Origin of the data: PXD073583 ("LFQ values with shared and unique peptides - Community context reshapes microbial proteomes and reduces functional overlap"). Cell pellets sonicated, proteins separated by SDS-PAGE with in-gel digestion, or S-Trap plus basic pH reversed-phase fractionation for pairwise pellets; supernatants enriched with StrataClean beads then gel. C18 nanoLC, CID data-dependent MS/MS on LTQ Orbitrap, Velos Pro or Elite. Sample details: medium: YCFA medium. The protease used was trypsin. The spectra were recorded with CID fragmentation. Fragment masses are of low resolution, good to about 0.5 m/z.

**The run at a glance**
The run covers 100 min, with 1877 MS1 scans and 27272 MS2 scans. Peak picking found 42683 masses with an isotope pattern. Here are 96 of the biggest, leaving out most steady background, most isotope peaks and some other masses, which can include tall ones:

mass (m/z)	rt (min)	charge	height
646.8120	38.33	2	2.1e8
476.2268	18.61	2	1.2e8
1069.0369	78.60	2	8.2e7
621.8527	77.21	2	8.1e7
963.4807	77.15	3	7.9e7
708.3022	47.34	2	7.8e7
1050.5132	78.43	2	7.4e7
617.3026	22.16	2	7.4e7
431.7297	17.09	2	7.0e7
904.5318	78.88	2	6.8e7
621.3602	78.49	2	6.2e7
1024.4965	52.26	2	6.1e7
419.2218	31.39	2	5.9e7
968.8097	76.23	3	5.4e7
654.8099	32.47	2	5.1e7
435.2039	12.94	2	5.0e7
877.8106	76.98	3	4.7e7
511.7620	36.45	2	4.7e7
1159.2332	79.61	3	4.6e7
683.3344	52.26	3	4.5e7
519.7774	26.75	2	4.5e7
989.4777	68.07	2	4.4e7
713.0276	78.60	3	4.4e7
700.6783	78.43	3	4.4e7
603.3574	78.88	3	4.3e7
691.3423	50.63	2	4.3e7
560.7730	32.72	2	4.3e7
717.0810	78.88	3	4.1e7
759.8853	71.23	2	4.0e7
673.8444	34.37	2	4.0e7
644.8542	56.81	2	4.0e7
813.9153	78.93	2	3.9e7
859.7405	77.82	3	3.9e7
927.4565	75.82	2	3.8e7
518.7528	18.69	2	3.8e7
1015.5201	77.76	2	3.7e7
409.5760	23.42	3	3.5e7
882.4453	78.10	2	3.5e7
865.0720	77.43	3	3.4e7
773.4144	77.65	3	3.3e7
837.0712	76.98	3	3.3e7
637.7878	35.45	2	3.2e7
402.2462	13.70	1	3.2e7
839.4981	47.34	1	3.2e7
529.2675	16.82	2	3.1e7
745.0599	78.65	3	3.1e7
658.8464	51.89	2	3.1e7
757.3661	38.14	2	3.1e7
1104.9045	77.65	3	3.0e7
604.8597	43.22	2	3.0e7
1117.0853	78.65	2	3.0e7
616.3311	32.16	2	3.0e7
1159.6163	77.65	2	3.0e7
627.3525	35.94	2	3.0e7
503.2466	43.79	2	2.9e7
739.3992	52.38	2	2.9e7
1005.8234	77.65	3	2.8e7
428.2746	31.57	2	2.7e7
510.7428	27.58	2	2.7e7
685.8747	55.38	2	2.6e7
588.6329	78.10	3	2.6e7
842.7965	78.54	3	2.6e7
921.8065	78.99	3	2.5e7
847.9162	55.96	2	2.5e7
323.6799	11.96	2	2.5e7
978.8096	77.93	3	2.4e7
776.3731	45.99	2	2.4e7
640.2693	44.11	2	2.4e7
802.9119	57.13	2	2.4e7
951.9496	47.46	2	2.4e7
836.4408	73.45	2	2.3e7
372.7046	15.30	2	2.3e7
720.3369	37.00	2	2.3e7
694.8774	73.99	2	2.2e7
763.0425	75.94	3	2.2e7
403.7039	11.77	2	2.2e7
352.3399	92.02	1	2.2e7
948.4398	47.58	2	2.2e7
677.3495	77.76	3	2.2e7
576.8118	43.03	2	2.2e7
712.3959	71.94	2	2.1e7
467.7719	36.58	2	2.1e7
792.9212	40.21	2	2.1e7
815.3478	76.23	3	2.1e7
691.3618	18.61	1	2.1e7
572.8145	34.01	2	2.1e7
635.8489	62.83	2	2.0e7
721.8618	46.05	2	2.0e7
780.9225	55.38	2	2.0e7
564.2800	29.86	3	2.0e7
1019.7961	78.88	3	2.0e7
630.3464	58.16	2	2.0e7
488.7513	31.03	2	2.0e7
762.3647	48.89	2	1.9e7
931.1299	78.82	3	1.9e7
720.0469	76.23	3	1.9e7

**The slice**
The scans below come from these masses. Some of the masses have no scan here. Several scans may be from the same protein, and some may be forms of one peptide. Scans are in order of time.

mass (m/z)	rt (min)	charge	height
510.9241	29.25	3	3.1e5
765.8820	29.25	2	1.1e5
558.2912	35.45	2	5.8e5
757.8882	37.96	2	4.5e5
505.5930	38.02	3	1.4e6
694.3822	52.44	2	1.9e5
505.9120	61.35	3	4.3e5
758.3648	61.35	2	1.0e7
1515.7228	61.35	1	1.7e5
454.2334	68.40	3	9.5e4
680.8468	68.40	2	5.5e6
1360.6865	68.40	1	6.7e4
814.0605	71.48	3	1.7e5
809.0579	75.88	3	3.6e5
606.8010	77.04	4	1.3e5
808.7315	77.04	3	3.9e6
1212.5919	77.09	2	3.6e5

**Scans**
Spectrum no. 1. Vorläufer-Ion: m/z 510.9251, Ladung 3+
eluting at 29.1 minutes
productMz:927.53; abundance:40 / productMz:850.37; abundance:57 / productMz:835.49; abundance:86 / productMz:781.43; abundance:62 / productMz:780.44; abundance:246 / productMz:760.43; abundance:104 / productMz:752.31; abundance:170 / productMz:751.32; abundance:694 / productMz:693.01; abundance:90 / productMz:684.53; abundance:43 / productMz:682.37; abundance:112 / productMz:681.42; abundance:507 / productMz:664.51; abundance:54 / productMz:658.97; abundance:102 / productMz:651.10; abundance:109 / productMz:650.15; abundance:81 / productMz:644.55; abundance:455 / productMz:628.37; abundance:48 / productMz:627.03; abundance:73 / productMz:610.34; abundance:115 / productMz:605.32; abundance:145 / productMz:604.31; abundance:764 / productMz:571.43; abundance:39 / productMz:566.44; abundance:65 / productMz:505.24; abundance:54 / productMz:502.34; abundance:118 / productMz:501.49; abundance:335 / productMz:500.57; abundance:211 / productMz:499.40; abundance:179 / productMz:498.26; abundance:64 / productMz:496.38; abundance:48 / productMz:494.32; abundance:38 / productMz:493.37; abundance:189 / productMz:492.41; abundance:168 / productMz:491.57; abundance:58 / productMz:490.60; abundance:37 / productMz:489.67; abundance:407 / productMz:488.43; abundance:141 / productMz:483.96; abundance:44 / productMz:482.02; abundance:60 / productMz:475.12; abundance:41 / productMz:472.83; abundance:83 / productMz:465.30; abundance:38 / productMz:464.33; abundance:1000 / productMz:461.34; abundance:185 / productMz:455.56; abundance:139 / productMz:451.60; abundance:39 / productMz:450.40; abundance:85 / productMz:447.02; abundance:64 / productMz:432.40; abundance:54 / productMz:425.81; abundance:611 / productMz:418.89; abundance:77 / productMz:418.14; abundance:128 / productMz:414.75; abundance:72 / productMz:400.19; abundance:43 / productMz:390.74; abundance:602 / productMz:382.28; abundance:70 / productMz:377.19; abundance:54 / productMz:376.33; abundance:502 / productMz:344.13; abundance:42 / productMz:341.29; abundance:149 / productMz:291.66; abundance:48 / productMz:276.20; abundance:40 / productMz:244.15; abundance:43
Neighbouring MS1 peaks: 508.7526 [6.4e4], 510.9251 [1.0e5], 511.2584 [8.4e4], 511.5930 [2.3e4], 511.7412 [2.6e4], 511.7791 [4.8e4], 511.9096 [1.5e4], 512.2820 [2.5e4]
Interpreted peaks: 244.15: b2 | 276.20: y2 | 341.29: b6^2 | 376.33: y6^2 | 390.74: b7^2 | 400.19: b3 | 425.81: y7^2 | 461.34: y8^2 | 464.33: b8^2 | 472.83: y12^3 | 505.24: y4 | 566.44: y10^2 | 571.43: b10^2 | 604.31: y5 | 605.32: y5 iso1 | 610.34: b5 | 628.37: b11^2 | 644.55: y11^2 | 681.42: b6 | 682.37: b6 iso1 | 693.01: b12^2 | 751.32: y6 | 752.31: y6 iso1 | 780.44: b7 | 781.43: b7 iso1 | 850.37: y7 | 927.53: b8
Leading candidate: DQRPIAVM(ox)VDNEK
P(correct): 99%
From: DUF3048 domain-containing protein (SAMN02745229_01244, A0A1M5X2G3, Butyrivibrio fibrisolvens)

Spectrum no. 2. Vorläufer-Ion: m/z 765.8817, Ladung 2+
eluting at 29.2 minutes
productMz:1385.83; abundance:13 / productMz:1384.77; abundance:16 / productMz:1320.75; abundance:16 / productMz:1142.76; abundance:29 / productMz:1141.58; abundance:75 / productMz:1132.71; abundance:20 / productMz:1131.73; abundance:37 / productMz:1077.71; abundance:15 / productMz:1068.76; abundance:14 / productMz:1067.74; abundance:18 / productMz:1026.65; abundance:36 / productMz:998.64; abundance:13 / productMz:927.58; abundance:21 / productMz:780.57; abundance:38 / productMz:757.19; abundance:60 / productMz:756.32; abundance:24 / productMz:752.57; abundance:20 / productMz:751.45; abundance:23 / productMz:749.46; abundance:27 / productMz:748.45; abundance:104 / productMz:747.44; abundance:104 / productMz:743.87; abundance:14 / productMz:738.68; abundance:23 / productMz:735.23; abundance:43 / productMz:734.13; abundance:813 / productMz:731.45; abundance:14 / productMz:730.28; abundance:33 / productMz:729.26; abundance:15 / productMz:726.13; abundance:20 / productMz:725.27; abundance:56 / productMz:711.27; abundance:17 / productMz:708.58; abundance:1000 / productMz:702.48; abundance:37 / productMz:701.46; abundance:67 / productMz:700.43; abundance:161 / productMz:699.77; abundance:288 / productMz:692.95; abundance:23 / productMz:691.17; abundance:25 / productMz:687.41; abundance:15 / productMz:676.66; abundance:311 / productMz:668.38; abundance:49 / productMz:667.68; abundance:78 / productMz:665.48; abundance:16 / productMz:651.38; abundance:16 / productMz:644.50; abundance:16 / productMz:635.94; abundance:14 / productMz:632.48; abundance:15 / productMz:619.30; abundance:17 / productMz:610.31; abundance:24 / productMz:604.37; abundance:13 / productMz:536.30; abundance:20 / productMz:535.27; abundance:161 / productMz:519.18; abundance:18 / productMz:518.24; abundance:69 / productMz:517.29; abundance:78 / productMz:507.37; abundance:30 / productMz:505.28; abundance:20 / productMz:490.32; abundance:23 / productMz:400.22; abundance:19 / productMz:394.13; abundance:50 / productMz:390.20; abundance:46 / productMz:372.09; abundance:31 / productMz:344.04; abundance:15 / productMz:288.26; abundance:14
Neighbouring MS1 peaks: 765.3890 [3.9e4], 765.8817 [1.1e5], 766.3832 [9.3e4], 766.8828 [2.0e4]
The same neutral mass as scan 1, in a different charge state and at about the same time. Recurring here: scan 1's b5, b7, b8 and y6.
Interpreted peaks: 390.20: y3 | 610.31: b5 | 699.77: y12-18^2 | 708.58: y12^2 | 751.45: y6 | 757.19: precursor-18^2 | 780.57: b7 | 927.58: b8 | 1026.65: b9 | 1131.73: y10 | 1132.71: y10 iso1 | 1141.58: b10 | 1142.76: b10 iso1
Leading candidate: DQRPIAVM(ox)VDNEK
P(correct): 99%
From: DUF3048 domain-containing protein (SAMN02745229_01244, A0A1M5X2G3, Butyrivibrio fibrisolvens)

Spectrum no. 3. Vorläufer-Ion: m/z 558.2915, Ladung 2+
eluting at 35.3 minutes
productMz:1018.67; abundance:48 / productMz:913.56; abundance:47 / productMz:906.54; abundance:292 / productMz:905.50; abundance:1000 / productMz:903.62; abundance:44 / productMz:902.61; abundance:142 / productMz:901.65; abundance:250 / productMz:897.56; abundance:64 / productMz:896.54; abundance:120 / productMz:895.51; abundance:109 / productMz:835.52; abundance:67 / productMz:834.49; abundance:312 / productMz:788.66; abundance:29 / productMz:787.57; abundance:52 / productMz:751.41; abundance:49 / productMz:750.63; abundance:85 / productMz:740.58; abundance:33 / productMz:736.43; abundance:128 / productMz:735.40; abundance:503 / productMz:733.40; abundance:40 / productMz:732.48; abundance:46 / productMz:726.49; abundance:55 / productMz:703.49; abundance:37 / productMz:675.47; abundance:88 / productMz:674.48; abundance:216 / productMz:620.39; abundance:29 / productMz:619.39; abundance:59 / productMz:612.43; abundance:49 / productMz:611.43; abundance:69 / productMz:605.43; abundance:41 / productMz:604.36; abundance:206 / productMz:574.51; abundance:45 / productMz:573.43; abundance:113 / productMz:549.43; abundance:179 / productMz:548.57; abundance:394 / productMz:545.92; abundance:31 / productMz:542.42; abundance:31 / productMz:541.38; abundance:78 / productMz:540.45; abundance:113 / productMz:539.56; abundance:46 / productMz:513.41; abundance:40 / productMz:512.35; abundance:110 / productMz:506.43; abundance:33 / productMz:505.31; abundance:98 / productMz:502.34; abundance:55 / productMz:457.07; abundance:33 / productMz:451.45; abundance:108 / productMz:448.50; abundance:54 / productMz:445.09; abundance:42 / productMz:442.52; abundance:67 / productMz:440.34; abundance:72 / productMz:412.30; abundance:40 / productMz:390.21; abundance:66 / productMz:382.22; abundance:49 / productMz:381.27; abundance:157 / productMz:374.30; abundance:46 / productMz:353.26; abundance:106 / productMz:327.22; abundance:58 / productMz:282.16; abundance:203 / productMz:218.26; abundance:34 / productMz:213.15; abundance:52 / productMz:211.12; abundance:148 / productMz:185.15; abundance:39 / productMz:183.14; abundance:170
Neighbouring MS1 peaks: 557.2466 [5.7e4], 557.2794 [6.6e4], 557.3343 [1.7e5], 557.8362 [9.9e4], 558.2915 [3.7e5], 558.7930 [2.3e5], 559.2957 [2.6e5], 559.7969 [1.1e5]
Against scan 2, the neutral mass is about 415.18 Da lighter. The peaks in common include that scan's y3. Moved by the same mass: scan 2's b8 to 512.35 (b5 here), b9 to 611.43 (b6 here), b10 to 726.49 (b7 here).
Interpreted peaks: 183.14: a2 | 211.12: b2 | 282.16: b3 | 353.26: a4 | 381.27: b4 | 382.22: b4 iso1 | 390.21: y3 | 505.31: y4 | 506.43: y4 iso1 | 512.35: b5 | 513.41: b5 iso1 | 604.36: y5 | 605.43: y5 iso1 | 611.43: b6 | 726.49: b7 | 735.40: y6 | 736.43: y6 iso1 | 834.49: y7 | 835.52: y7 iso1 | 905.50: y8 | 906.54: y8 iso1 | 1018.67: y9
Leading candidate: PIAVMVDNEK
P(correct): 99%
From: DUF3048 domain-containing protein (SAMN02745229_01244, A0A1M5X2G3, Butyrivibrio fibrisolvens)

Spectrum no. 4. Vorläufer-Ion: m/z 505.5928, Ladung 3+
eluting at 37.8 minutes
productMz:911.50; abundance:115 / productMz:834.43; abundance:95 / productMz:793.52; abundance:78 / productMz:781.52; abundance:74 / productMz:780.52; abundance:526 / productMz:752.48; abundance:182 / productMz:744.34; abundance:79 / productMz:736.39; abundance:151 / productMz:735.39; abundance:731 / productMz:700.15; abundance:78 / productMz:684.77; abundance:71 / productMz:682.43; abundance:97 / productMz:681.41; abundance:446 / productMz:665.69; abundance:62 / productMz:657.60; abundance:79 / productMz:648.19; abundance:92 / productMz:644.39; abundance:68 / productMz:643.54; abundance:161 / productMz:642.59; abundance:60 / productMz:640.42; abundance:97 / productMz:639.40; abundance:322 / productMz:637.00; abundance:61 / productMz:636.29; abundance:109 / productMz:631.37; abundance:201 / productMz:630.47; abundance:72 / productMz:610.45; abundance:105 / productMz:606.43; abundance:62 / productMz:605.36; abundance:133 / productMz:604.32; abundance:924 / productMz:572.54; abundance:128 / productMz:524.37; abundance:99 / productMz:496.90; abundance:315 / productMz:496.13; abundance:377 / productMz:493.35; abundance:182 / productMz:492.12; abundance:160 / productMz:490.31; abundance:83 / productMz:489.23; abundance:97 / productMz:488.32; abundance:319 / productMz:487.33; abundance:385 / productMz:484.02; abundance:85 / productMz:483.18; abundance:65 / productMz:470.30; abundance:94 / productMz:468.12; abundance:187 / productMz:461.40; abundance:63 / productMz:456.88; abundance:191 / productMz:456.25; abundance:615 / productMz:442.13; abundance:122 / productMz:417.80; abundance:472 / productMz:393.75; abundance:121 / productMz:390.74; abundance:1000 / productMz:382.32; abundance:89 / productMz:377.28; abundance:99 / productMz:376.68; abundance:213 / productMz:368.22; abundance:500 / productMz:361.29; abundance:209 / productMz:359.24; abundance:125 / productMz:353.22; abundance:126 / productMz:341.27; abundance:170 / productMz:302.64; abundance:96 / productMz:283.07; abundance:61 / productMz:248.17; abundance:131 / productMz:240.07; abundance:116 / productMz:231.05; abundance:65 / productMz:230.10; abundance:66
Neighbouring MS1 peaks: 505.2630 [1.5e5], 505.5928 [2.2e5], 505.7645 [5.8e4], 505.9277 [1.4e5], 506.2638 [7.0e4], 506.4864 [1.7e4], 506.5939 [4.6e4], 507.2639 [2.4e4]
Compared with scan 2, this peptide measures about 15.99 Da lighter. Recurring here: that scan's b5 and b7. Shifted by that mass: scan 2's b8 to 911.50, y6 to 735.39.
Interpreted peaks: 302.64: y5^2 | 341.27: b6^2 | 368.22: y6^2 | 390.74: b7^2 | 417.80: y7^2 | 456.25: b8^2 | 604.32: y5 | 605.36: y5 iso1 | 610.45: b5 | 636.29: y11^2 | 681.41: b6 | 682.43: b6 iso1 | 684.77: b12^2 | 735.39: y6 | 736.39: y6 iso1 | 780.52: b7 | 781.52: b7 iso1 | 834.43: y7 | 911.50: b8
Leading candidate: DQRPIAVMVDNEK
P(correct): 99%
From: DUF3048 domain-containing protein (SAMN02745229_01244, A0A1M5X2G3, Butyrivibrio fibrisolvens)

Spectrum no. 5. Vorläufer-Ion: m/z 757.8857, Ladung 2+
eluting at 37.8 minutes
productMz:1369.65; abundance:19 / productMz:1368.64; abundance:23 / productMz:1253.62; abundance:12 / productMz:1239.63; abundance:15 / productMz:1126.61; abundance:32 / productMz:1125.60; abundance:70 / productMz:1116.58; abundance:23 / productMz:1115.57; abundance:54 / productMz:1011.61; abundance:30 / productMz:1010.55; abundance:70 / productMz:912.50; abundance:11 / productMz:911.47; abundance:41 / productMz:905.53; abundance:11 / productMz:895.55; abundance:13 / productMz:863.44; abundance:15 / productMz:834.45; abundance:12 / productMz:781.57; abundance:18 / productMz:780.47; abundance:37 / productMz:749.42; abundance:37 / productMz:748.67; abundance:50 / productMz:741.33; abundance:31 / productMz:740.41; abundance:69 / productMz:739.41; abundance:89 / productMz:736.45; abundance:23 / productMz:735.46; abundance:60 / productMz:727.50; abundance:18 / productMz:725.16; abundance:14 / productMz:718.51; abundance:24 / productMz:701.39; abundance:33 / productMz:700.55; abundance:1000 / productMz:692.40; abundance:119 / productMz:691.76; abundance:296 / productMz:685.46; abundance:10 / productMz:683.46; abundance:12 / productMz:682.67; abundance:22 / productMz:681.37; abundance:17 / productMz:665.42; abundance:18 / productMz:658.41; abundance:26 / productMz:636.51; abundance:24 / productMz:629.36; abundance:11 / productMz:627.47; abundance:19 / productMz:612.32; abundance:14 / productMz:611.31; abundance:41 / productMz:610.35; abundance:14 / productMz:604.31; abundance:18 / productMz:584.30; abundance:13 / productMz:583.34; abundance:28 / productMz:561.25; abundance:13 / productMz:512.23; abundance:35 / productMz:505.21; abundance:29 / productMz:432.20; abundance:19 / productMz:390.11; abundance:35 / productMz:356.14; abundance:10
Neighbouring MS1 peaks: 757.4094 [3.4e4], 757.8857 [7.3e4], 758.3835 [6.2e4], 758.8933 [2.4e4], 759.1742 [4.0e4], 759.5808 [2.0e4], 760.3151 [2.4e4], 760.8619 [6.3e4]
Same neutral mass as scan 4, at another charge and at about the same time. Shared peaks include scan 4's b6, b7, b8, y5, y6 and y11^2.
Interpreted peaks: 390.11: y3 | 505.21: y4 | 604.31: y5 | 636.51: y11^2 | 681.37: b6 | 691.76: y12-18^2 or y12-17^2 | 700.55: y12^2 | 735.46: y6 | 736.45: y6 iso1 | 780.47: b7 | 781.57: b7 iso1 | 911.47: b8 | 912.50: b8 iso1 | 1010.55: b9 | 1011.61: b9 iso1 | 1115.57: y10 | 1116.58: y10 iso1 | 1125.60: b10 | 1126.61: b10 iso1 | 1239.63: b11 | 1368.64: b12 | 1369.65: b12 iso1
Leading candidate: DQRPIAVMVDNEK
P(correct): 99%
From: DUF3048 domain-containing protein (SAMN02745229_01244, A0A1M5X2G3, Butyrivibrio fibrisolvens)

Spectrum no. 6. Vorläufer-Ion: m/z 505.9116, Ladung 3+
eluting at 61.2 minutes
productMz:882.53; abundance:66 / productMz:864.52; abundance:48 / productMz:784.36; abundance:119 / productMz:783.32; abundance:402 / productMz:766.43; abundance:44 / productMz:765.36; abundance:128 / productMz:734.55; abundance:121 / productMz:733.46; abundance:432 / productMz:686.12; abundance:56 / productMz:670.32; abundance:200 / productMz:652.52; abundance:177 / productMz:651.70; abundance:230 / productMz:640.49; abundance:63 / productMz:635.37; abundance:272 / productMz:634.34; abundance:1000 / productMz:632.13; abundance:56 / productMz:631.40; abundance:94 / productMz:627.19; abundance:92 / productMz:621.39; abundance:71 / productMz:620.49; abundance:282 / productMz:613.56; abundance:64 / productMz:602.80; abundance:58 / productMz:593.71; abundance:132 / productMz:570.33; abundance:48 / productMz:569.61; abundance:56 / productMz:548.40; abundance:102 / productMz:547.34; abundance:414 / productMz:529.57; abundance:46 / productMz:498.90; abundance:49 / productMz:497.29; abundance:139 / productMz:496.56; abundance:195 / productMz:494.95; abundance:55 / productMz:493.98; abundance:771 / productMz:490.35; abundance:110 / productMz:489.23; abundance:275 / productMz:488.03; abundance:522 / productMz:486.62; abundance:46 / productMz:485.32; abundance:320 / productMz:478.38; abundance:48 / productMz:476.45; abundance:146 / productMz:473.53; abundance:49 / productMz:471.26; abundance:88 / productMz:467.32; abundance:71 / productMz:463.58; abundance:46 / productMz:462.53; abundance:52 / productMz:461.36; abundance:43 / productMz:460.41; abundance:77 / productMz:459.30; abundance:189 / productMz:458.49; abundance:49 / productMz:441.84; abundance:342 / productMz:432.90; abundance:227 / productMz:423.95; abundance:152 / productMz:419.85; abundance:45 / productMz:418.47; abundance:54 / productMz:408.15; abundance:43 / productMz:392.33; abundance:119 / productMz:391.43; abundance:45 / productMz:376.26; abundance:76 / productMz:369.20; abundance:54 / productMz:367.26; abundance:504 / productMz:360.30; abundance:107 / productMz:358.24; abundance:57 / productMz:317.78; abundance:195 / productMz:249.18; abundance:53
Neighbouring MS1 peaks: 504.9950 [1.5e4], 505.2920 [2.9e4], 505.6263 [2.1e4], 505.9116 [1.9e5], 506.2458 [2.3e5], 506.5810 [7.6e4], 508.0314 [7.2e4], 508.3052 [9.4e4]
Interpreted peaks: 249.18: a2 | 317.78: y6^2 | 367.26: y7^2 | 392.33: b6^2 | 423.95: y8^2 | 432.90: b7-18^2 | 441.84: b7^2 | 476.45: b8-18^2 | 485.32: b8^2 | 547.34: y5 | 548.40: y5 iso1 | 620.49: y11^2 | 634.34: y6 | 635.37: y6 iso1 | 670.32: b5 | 733.46: y7 | 734.55: y7 iso1 | 765.36: b6-18 | 766.43: b6-18 iso1 | 783.32: b6 | 784.36: b6 iso1 | 882.53: b7
Leading candidate: EFTEYIVSGDLDK
P(correct): 99%
From: DUF3048 domain-containing protein (SAMN02745229_01244, A0A1M5X2G3, Butyrivibrio fibrisolvens)

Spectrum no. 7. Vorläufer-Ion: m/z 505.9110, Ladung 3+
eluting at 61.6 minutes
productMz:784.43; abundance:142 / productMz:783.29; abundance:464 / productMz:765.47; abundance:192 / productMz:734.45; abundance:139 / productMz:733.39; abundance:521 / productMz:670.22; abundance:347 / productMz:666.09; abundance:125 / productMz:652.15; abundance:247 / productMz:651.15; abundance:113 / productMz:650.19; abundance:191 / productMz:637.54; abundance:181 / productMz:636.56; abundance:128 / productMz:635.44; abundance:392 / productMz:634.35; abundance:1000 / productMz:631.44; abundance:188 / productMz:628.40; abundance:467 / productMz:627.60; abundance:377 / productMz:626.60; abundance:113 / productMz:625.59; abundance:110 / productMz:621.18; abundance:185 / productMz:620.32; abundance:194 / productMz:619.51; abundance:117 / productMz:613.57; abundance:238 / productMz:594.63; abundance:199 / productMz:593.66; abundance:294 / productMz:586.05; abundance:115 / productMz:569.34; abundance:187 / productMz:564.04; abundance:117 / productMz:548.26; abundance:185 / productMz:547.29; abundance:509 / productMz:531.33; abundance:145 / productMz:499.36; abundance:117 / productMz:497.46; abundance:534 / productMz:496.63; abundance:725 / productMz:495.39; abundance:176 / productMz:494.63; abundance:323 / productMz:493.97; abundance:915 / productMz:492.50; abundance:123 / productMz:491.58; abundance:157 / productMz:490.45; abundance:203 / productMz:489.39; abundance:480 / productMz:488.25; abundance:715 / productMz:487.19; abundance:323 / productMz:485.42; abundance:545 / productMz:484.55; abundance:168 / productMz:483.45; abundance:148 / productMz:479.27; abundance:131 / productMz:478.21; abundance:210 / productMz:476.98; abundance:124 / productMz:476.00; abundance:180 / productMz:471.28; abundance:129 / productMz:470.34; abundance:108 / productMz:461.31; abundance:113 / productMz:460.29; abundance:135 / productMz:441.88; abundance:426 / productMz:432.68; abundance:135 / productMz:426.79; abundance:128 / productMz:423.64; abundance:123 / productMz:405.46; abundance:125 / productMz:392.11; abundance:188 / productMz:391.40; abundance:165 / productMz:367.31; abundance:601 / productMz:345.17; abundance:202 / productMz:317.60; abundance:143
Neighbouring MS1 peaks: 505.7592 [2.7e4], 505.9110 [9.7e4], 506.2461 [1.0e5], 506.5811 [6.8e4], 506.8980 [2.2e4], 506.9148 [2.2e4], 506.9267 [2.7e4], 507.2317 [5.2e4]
Same precursor as scan 6 and at about the same time. The peaks in common include scan 6's b7^2, b8^2, y5, y6, y6^2, y7, y7^2 and y11^2.
Interpreted peaks: 317.60: y6^2 | 367.31: y7^2 | 441.88: b7^2 | 485.42: b8^2 | 547.29: y5 | 548.26: y5 iso1 | 620.32: y11^2 | 634.35: y6 | 635.44: y6 iso1 | 670.22: b5 | 733.39: y7 | 734.45: y7 iso1 | 783.29: b6 | 784.43: b6 iso1
Leading candidate: EFTEYIVSGDLDK
P(correct): 99%
From: DUF3048 domain-containing protein (SAMN02745229_01244, A0A1M5X2G3, Butyrivibrio fibrisolvens)

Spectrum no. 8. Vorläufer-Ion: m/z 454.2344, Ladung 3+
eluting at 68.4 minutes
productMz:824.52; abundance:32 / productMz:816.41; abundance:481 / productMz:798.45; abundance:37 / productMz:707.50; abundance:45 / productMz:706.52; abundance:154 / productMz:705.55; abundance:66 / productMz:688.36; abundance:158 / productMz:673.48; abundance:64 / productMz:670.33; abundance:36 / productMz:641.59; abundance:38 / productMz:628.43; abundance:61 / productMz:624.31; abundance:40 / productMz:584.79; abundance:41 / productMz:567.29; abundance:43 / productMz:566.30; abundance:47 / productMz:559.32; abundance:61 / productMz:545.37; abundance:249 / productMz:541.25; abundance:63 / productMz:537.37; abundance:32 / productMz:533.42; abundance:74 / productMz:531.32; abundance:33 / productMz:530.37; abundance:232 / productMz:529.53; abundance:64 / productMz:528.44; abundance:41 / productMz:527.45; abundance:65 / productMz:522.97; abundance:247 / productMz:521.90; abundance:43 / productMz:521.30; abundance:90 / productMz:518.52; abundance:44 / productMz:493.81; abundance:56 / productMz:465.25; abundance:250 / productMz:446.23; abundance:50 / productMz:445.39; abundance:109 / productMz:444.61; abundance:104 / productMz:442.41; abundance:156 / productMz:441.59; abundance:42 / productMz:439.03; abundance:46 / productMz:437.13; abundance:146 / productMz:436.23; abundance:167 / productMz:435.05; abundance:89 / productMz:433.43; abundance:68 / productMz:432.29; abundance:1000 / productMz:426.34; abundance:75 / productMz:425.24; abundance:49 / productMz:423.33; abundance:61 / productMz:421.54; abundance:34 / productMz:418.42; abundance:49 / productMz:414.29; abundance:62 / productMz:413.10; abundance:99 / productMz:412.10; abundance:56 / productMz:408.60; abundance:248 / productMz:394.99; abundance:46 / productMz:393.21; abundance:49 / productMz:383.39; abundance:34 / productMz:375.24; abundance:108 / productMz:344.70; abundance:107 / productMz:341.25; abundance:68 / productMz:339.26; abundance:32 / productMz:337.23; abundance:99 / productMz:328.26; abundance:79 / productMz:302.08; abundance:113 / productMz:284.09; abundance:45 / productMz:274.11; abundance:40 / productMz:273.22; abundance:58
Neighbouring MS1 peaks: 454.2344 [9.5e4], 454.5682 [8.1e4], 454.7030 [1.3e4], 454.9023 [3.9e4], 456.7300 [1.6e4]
Interpreted peaks: 284.09: b2-18 | 302.08: b2 | 337.23: y6^2 | 344.70: b6^2 | 375.24: y3 | 408.60: b7^2 | 432.29: y4 | 433.43: y4 iso1 | 465.25: b8^2 | 521.30: y10-18^2 | 530.37: y10^2 | 541.25: b5-18 | 545.37: y5 | 559.32: b5 | 670.33: b6-18 | 673.48: y6 | 688.36: b6 | 816.41: b7
Leading candidate: DWGSIEQLGSIR
P(correct): 99%
From: DUF3048 domain-containing protein (SAMN02745229_01244, A0A1M5X2G3, Butyrivibrio fibrisolvens)

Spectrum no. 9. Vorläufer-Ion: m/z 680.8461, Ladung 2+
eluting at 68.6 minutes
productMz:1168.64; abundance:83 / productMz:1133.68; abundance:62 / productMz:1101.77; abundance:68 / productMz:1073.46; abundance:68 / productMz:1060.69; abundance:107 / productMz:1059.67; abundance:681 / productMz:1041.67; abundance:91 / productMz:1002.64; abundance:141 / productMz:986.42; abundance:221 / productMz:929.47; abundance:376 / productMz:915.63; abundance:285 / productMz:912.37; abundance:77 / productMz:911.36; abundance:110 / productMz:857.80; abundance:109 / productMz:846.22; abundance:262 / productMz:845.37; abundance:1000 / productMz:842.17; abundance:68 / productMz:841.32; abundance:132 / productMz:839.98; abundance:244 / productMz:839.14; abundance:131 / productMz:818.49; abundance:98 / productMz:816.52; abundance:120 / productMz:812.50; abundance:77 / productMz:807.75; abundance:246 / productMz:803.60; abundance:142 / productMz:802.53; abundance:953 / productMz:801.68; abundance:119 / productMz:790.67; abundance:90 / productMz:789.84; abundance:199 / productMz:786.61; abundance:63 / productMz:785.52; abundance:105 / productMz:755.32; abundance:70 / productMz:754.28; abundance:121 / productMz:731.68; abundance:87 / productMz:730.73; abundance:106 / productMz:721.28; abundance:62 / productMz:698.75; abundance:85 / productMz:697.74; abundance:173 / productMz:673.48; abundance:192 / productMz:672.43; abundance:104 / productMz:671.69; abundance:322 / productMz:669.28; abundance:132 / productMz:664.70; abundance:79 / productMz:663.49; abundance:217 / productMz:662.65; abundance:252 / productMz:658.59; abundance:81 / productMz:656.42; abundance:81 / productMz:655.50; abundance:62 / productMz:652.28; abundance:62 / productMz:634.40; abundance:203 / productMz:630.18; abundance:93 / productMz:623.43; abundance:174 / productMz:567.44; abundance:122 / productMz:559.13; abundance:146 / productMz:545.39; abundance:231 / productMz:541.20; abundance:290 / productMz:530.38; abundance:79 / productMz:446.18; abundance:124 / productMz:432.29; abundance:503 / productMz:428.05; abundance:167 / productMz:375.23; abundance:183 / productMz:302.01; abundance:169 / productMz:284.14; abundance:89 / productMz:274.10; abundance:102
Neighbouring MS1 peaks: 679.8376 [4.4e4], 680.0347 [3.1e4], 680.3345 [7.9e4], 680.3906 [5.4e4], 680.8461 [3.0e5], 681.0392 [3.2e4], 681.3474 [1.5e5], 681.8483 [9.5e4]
Same neutral mass as scan 8, in a different charge state and at about the same time. Recurring here: that scan's b2, b5, b7, y3, y4, y5, y6 and y10^2.
Interpreted peaks: 274.10: a2 | 284.14: b2-18 | 302.01: b2 | 375.23: y3 | 428.05: b4-18 | 432.29: y4 | 446.18: b4 | 530.38: y10^2 | 541.20: b5-18 | 545.39: y5 | 559.13: b5 | 623.43: y11^2 | 655.50: y6-18 | 656.42: y6-17 | 671.69: precursor-18^2 | 673.48: y6 | 785.52: y7-17 | 786.61: y7-17 iso1 | 802.53: y7 | 803.60: y7 iso1 | 816.52: b7 | 911.36: b8-18 | 915.63: y8 | 929.47: b8 | 986.42: b9 | 1002.64: y9 | 1041.67: y10-18 | 1059.67: y10 | 1060.69: y10 iso1 | 1073.46: b10 | 1168.64: b11-18
Leading candidate: DWGSIEQLGSIR
P(correct): 99%
From: DUF3048 domain-containing protein (SAMN02745229_01244, A0A1M5X2G3, Butyrivibrio fibrisolvens)

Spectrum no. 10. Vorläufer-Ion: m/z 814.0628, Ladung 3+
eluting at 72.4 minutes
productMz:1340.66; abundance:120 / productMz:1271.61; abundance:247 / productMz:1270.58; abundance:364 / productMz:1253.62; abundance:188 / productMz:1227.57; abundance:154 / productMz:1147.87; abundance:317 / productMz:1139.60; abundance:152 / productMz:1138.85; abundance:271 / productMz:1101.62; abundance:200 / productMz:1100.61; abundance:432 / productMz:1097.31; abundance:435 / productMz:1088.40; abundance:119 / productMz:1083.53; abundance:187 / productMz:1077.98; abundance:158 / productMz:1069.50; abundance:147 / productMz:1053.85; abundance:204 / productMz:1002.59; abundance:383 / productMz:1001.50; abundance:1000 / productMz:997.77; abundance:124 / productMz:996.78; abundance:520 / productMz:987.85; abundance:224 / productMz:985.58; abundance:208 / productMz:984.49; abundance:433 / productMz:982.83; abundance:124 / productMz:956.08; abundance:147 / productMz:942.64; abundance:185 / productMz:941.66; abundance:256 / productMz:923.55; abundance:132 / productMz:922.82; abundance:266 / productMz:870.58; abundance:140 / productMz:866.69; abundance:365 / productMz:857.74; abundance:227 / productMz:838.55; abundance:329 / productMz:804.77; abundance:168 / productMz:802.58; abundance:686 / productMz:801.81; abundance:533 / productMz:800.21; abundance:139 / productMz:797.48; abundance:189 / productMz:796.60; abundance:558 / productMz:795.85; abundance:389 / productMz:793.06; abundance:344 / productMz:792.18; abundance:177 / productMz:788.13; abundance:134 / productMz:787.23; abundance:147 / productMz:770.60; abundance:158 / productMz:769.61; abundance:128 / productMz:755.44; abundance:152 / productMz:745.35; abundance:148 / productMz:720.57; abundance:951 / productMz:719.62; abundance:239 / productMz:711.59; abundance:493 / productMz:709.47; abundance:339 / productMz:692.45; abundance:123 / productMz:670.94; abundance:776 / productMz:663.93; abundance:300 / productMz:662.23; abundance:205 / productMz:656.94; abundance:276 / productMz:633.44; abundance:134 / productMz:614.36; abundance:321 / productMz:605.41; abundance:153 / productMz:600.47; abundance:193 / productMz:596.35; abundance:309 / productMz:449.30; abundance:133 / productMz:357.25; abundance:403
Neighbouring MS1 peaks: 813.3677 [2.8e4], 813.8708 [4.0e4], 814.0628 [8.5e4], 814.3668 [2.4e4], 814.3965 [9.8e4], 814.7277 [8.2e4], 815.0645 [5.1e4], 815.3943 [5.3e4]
Interpreted peaks: 449.30: y4 | 596.35: y5 | 605.41: b12-18^2 | 614.36: b12^2 | 670.94: b13^2 | 709.47: y6 | 711.59: b14-18^2 | 720.57: b14^2 | 793.06: b15-18^2 | 801.81: b15^2 | 838.55: y7 | 866.69: b16^2 | 870.58: y16-18^2 | 996.78: b18^2 | 1001.50: y8 | 1002.59: y8 iso1 | 1053.85: b19^2 | 1077.98: y19^2 | 1083.53: y9-17 | 1097.31: b20^2 | 1100.61: y9 | 1101.62: y9 iso1 | 1147.87: b21^2 | 1227.57: b12 | 1340.66: b13
Leading candidate: TALPHYGTAEADIVYELM(ox)NSTK
P(correct): 99%
From: DUF3048 domain-containing protein (SAMN02745229_01244, A0A1M5X2G3, Butyrivibrio fibrisolvens)

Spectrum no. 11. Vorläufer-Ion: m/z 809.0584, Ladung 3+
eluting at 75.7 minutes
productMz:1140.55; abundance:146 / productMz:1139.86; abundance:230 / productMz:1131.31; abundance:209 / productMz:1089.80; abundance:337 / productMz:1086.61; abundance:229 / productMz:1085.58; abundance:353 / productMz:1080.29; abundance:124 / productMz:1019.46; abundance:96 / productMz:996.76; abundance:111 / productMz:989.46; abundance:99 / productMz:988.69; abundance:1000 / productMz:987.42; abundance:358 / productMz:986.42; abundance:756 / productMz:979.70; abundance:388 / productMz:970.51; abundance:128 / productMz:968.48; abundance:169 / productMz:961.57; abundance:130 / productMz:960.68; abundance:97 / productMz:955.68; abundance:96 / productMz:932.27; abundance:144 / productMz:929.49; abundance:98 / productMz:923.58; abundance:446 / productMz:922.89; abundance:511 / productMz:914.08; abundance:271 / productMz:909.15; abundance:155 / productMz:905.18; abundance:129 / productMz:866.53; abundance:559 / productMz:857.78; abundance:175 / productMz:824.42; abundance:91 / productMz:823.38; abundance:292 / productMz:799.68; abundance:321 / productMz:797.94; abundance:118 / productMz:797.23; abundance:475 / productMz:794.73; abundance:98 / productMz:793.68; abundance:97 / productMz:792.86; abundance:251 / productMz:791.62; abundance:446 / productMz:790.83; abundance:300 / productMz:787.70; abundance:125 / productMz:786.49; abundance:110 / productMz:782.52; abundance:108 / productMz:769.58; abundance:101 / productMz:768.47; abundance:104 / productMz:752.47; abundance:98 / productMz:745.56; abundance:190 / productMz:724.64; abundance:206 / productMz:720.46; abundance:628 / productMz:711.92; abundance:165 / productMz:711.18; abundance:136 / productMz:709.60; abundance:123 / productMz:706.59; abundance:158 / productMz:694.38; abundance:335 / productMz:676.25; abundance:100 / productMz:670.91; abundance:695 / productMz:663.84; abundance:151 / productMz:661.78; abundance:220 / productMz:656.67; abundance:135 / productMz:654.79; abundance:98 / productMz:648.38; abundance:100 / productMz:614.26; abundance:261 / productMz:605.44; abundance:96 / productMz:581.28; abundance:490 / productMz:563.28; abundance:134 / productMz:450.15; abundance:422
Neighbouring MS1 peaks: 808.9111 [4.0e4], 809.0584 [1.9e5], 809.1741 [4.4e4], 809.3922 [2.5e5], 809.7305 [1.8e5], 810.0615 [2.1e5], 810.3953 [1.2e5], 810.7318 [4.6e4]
Compared with scan 10, the neutral mass is about 15.01 Da lighter. The peaks in common include scan 10's b12^2, b13^2, b14^2 and b16^2. Moved by the same mass, divided by the ion's charge: that scan's b20^2 to 1089.80, y5 to 581.28, y6 to 694.38, y7 to 823.38, y8 to 986.42.
Interpreted peaks: 450.15: y4 | 563.28: y5-18 | 581.28: y5 | 605.44: b12-18^2 | 614.26: b12^2 | 670.91: b13^2 | 694.38: y6 | 720.46: b14^2 | 823.38: y7 | 824.42: y7 iso1 | 866.53: b16^2 | 914.08: b17-18^2 | 922.89: b17^2 | 968.48: y8-18 | 986.42: y8 | 987.42: y8 iso1 | 988.69: b18^2 | 1085.58: y9 | 1086.61: y9 iso1 | 1089.80: b20^2
Leading candidate: TALPHYGTAEADIVYELMN(deam)STK
P(correct): 80%
From: DUF3048 domain-containing protein (SAMN02745229_01244, A0A1M5X2G3, Butyrivibrio fibrisolvens), if the peptide is right

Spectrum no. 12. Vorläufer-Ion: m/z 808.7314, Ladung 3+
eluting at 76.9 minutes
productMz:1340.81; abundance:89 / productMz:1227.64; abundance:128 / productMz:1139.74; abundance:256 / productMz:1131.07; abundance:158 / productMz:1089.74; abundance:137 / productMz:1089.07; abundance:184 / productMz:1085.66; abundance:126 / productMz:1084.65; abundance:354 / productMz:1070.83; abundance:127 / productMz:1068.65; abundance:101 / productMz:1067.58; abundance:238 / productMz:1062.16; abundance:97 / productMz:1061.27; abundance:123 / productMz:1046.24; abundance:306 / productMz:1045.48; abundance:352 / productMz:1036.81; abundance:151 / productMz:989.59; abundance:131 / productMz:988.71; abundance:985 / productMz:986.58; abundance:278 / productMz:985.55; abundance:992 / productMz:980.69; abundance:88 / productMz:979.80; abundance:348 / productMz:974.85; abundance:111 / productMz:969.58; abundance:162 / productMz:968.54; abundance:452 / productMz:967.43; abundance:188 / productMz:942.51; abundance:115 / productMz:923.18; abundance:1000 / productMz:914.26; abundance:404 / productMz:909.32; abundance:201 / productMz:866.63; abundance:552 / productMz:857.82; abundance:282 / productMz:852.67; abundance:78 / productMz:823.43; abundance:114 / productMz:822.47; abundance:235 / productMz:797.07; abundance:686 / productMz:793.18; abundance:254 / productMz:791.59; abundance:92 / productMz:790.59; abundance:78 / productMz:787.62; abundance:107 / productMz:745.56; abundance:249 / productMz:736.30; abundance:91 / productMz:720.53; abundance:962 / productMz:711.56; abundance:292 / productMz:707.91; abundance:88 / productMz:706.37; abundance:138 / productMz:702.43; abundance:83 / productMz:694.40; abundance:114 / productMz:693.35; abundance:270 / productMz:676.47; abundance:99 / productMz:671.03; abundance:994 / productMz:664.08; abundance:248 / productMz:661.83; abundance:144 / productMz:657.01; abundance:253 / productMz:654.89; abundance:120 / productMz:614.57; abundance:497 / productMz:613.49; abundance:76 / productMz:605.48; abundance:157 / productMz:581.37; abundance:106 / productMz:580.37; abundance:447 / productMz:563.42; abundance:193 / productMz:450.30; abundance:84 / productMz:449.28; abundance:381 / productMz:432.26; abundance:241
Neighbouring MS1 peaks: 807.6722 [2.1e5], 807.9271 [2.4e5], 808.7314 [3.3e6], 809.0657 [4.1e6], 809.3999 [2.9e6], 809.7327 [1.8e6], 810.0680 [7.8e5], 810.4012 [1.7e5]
Compared with scan 10, the neutral mass is about 15.99 Da lighter. The peaks in common include that scan's b12, b12^2, b13, b13^2, b14^2, b16^2 and y4. Moved by the same mass, divided by the ion's charge: that scan's b18^2 to 988.71, b19^2 to 1045.48, b20^2 to 1089.07, b21^2 to 1139.74, y5 to 580.37.
Interpreted peaks: 432.26: y4-17 | 449.28: y4 | 450.30: y4 iso1 | 580.37: y5 | 581.37: y5 iso1 | 605.48: b12-18^2 | 614.57: b12^2 | 657.01: y11^2 | 671.03: b13^2 | 693.35: y6 | 694.40: y6 iso1 | 711.56: b14-18^2 | 720.53: b14^2 | 822.47: y7 | 866.63: b16^2 | 914.26: b17-18^2 | 923.18: b17^2 | 968.54: y8-17 | 969.58: y8-17 iso1 | 985.55: y8 | 986.58: y8 iso1 | 988.71: b18^2 | 1045.48: b19^2 | 1061.27: y19-18^2 | 1067.58: y9-17 | 1068.65: y9-17 iso1 | 1084.65: y9 | 1085.66: y9 iso1 | 1089.07: b20^2 | 1139.74: b21^2 | 1227.64: b12 | 1340.81: b13
Leading candidate: TALPHYGTAEADIVYELMNSTK
P(correct): 99%
From: DUF3048 domain-containing protein (SAMN02745229_01244, A0A1M5X2G3, Butyrivibrio fibrisolvens)

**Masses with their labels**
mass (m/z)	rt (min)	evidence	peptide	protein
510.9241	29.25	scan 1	DQRPIAVM(ox)VDNEK	DUF3048 domain-containing protein (A0A1M5X2G3)
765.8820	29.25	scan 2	DQRPIAVM(ox)VDNEK	DUF3048 domain-containing protein (A0A1M5X2G3)
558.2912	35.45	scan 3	PIAVMVDNEK	DUF3048 domain-containing protein (A0A1M5X2G3)
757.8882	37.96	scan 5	DQRPIAVMVDNEK	DUF3048 domain-containing protein (A0A1M5X2G3)
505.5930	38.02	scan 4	DQRPIAVMVDNEK	DUF3048 domain-containing protein (A0A1M5X2G3)
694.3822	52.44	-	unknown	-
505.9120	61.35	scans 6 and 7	EFTEYIVSGDLDK	DUF3048 domain-containing protein (A0A1M5X2G3)
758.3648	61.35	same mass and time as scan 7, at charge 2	EFTEYIVSGDLDK	DUF3048 domain-containing protein (A0A1M5X2G3)
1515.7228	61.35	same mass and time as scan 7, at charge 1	EFTEYIVSGDLDK	DUF3048 domain-containing protein (A0A1M5X2G3)
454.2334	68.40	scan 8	DWGSIEQLGSIR	DUF3048 domain-containing protein (A0A1M5X2G3)
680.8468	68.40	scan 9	DWGSIEQLGSIR	DUF3048 domain-containing protein (A0A1M5X2G3)
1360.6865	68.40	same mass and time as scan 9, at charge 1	DWGSIEQLGSIR	DUF3048 domain-containing protein (A0A1M5X2G3)
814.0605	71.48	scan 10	TALPHYGTAEADIVYELM(ox)NSTK	DUF3048 domain-containing protein (A0A1M5X2G3)
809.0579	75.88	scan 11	TALPHYGTAEADIVYELMN(deam)STK (uncertain)	DUF3048 domain-containing protein (A0A1M5X2G3), if the peptide is right
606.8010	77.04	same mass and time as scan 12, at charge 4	TALPHYGTAEADIVYELMNSTK	DUF3048 domain-containing protein (A0A1M5X2G3)
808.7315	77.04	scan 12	TALPHYGTAEADIVYELMNSTK	DUF3048 domain-containing protein (A0A1M5X2G3)
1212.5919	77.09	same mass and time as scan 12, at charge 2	TALPHYGTAEADIVYELMNSTK	DUF3048 domain-containing protein (A0A1M5X2G3)

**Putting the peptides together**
- Scans 1, 2, 3, 4, 5, 6, 7, 8, 9, 10 and 12: 5 peptides of DUF3048 domain-containing protein (SAMN02745229_01244, A0A1M5X2G3, Butyrivibrio fibrisolvens). These scans cover residues 89-123, 136-147 and 200-212 of its 387 residues. Scan 11 may belong here too.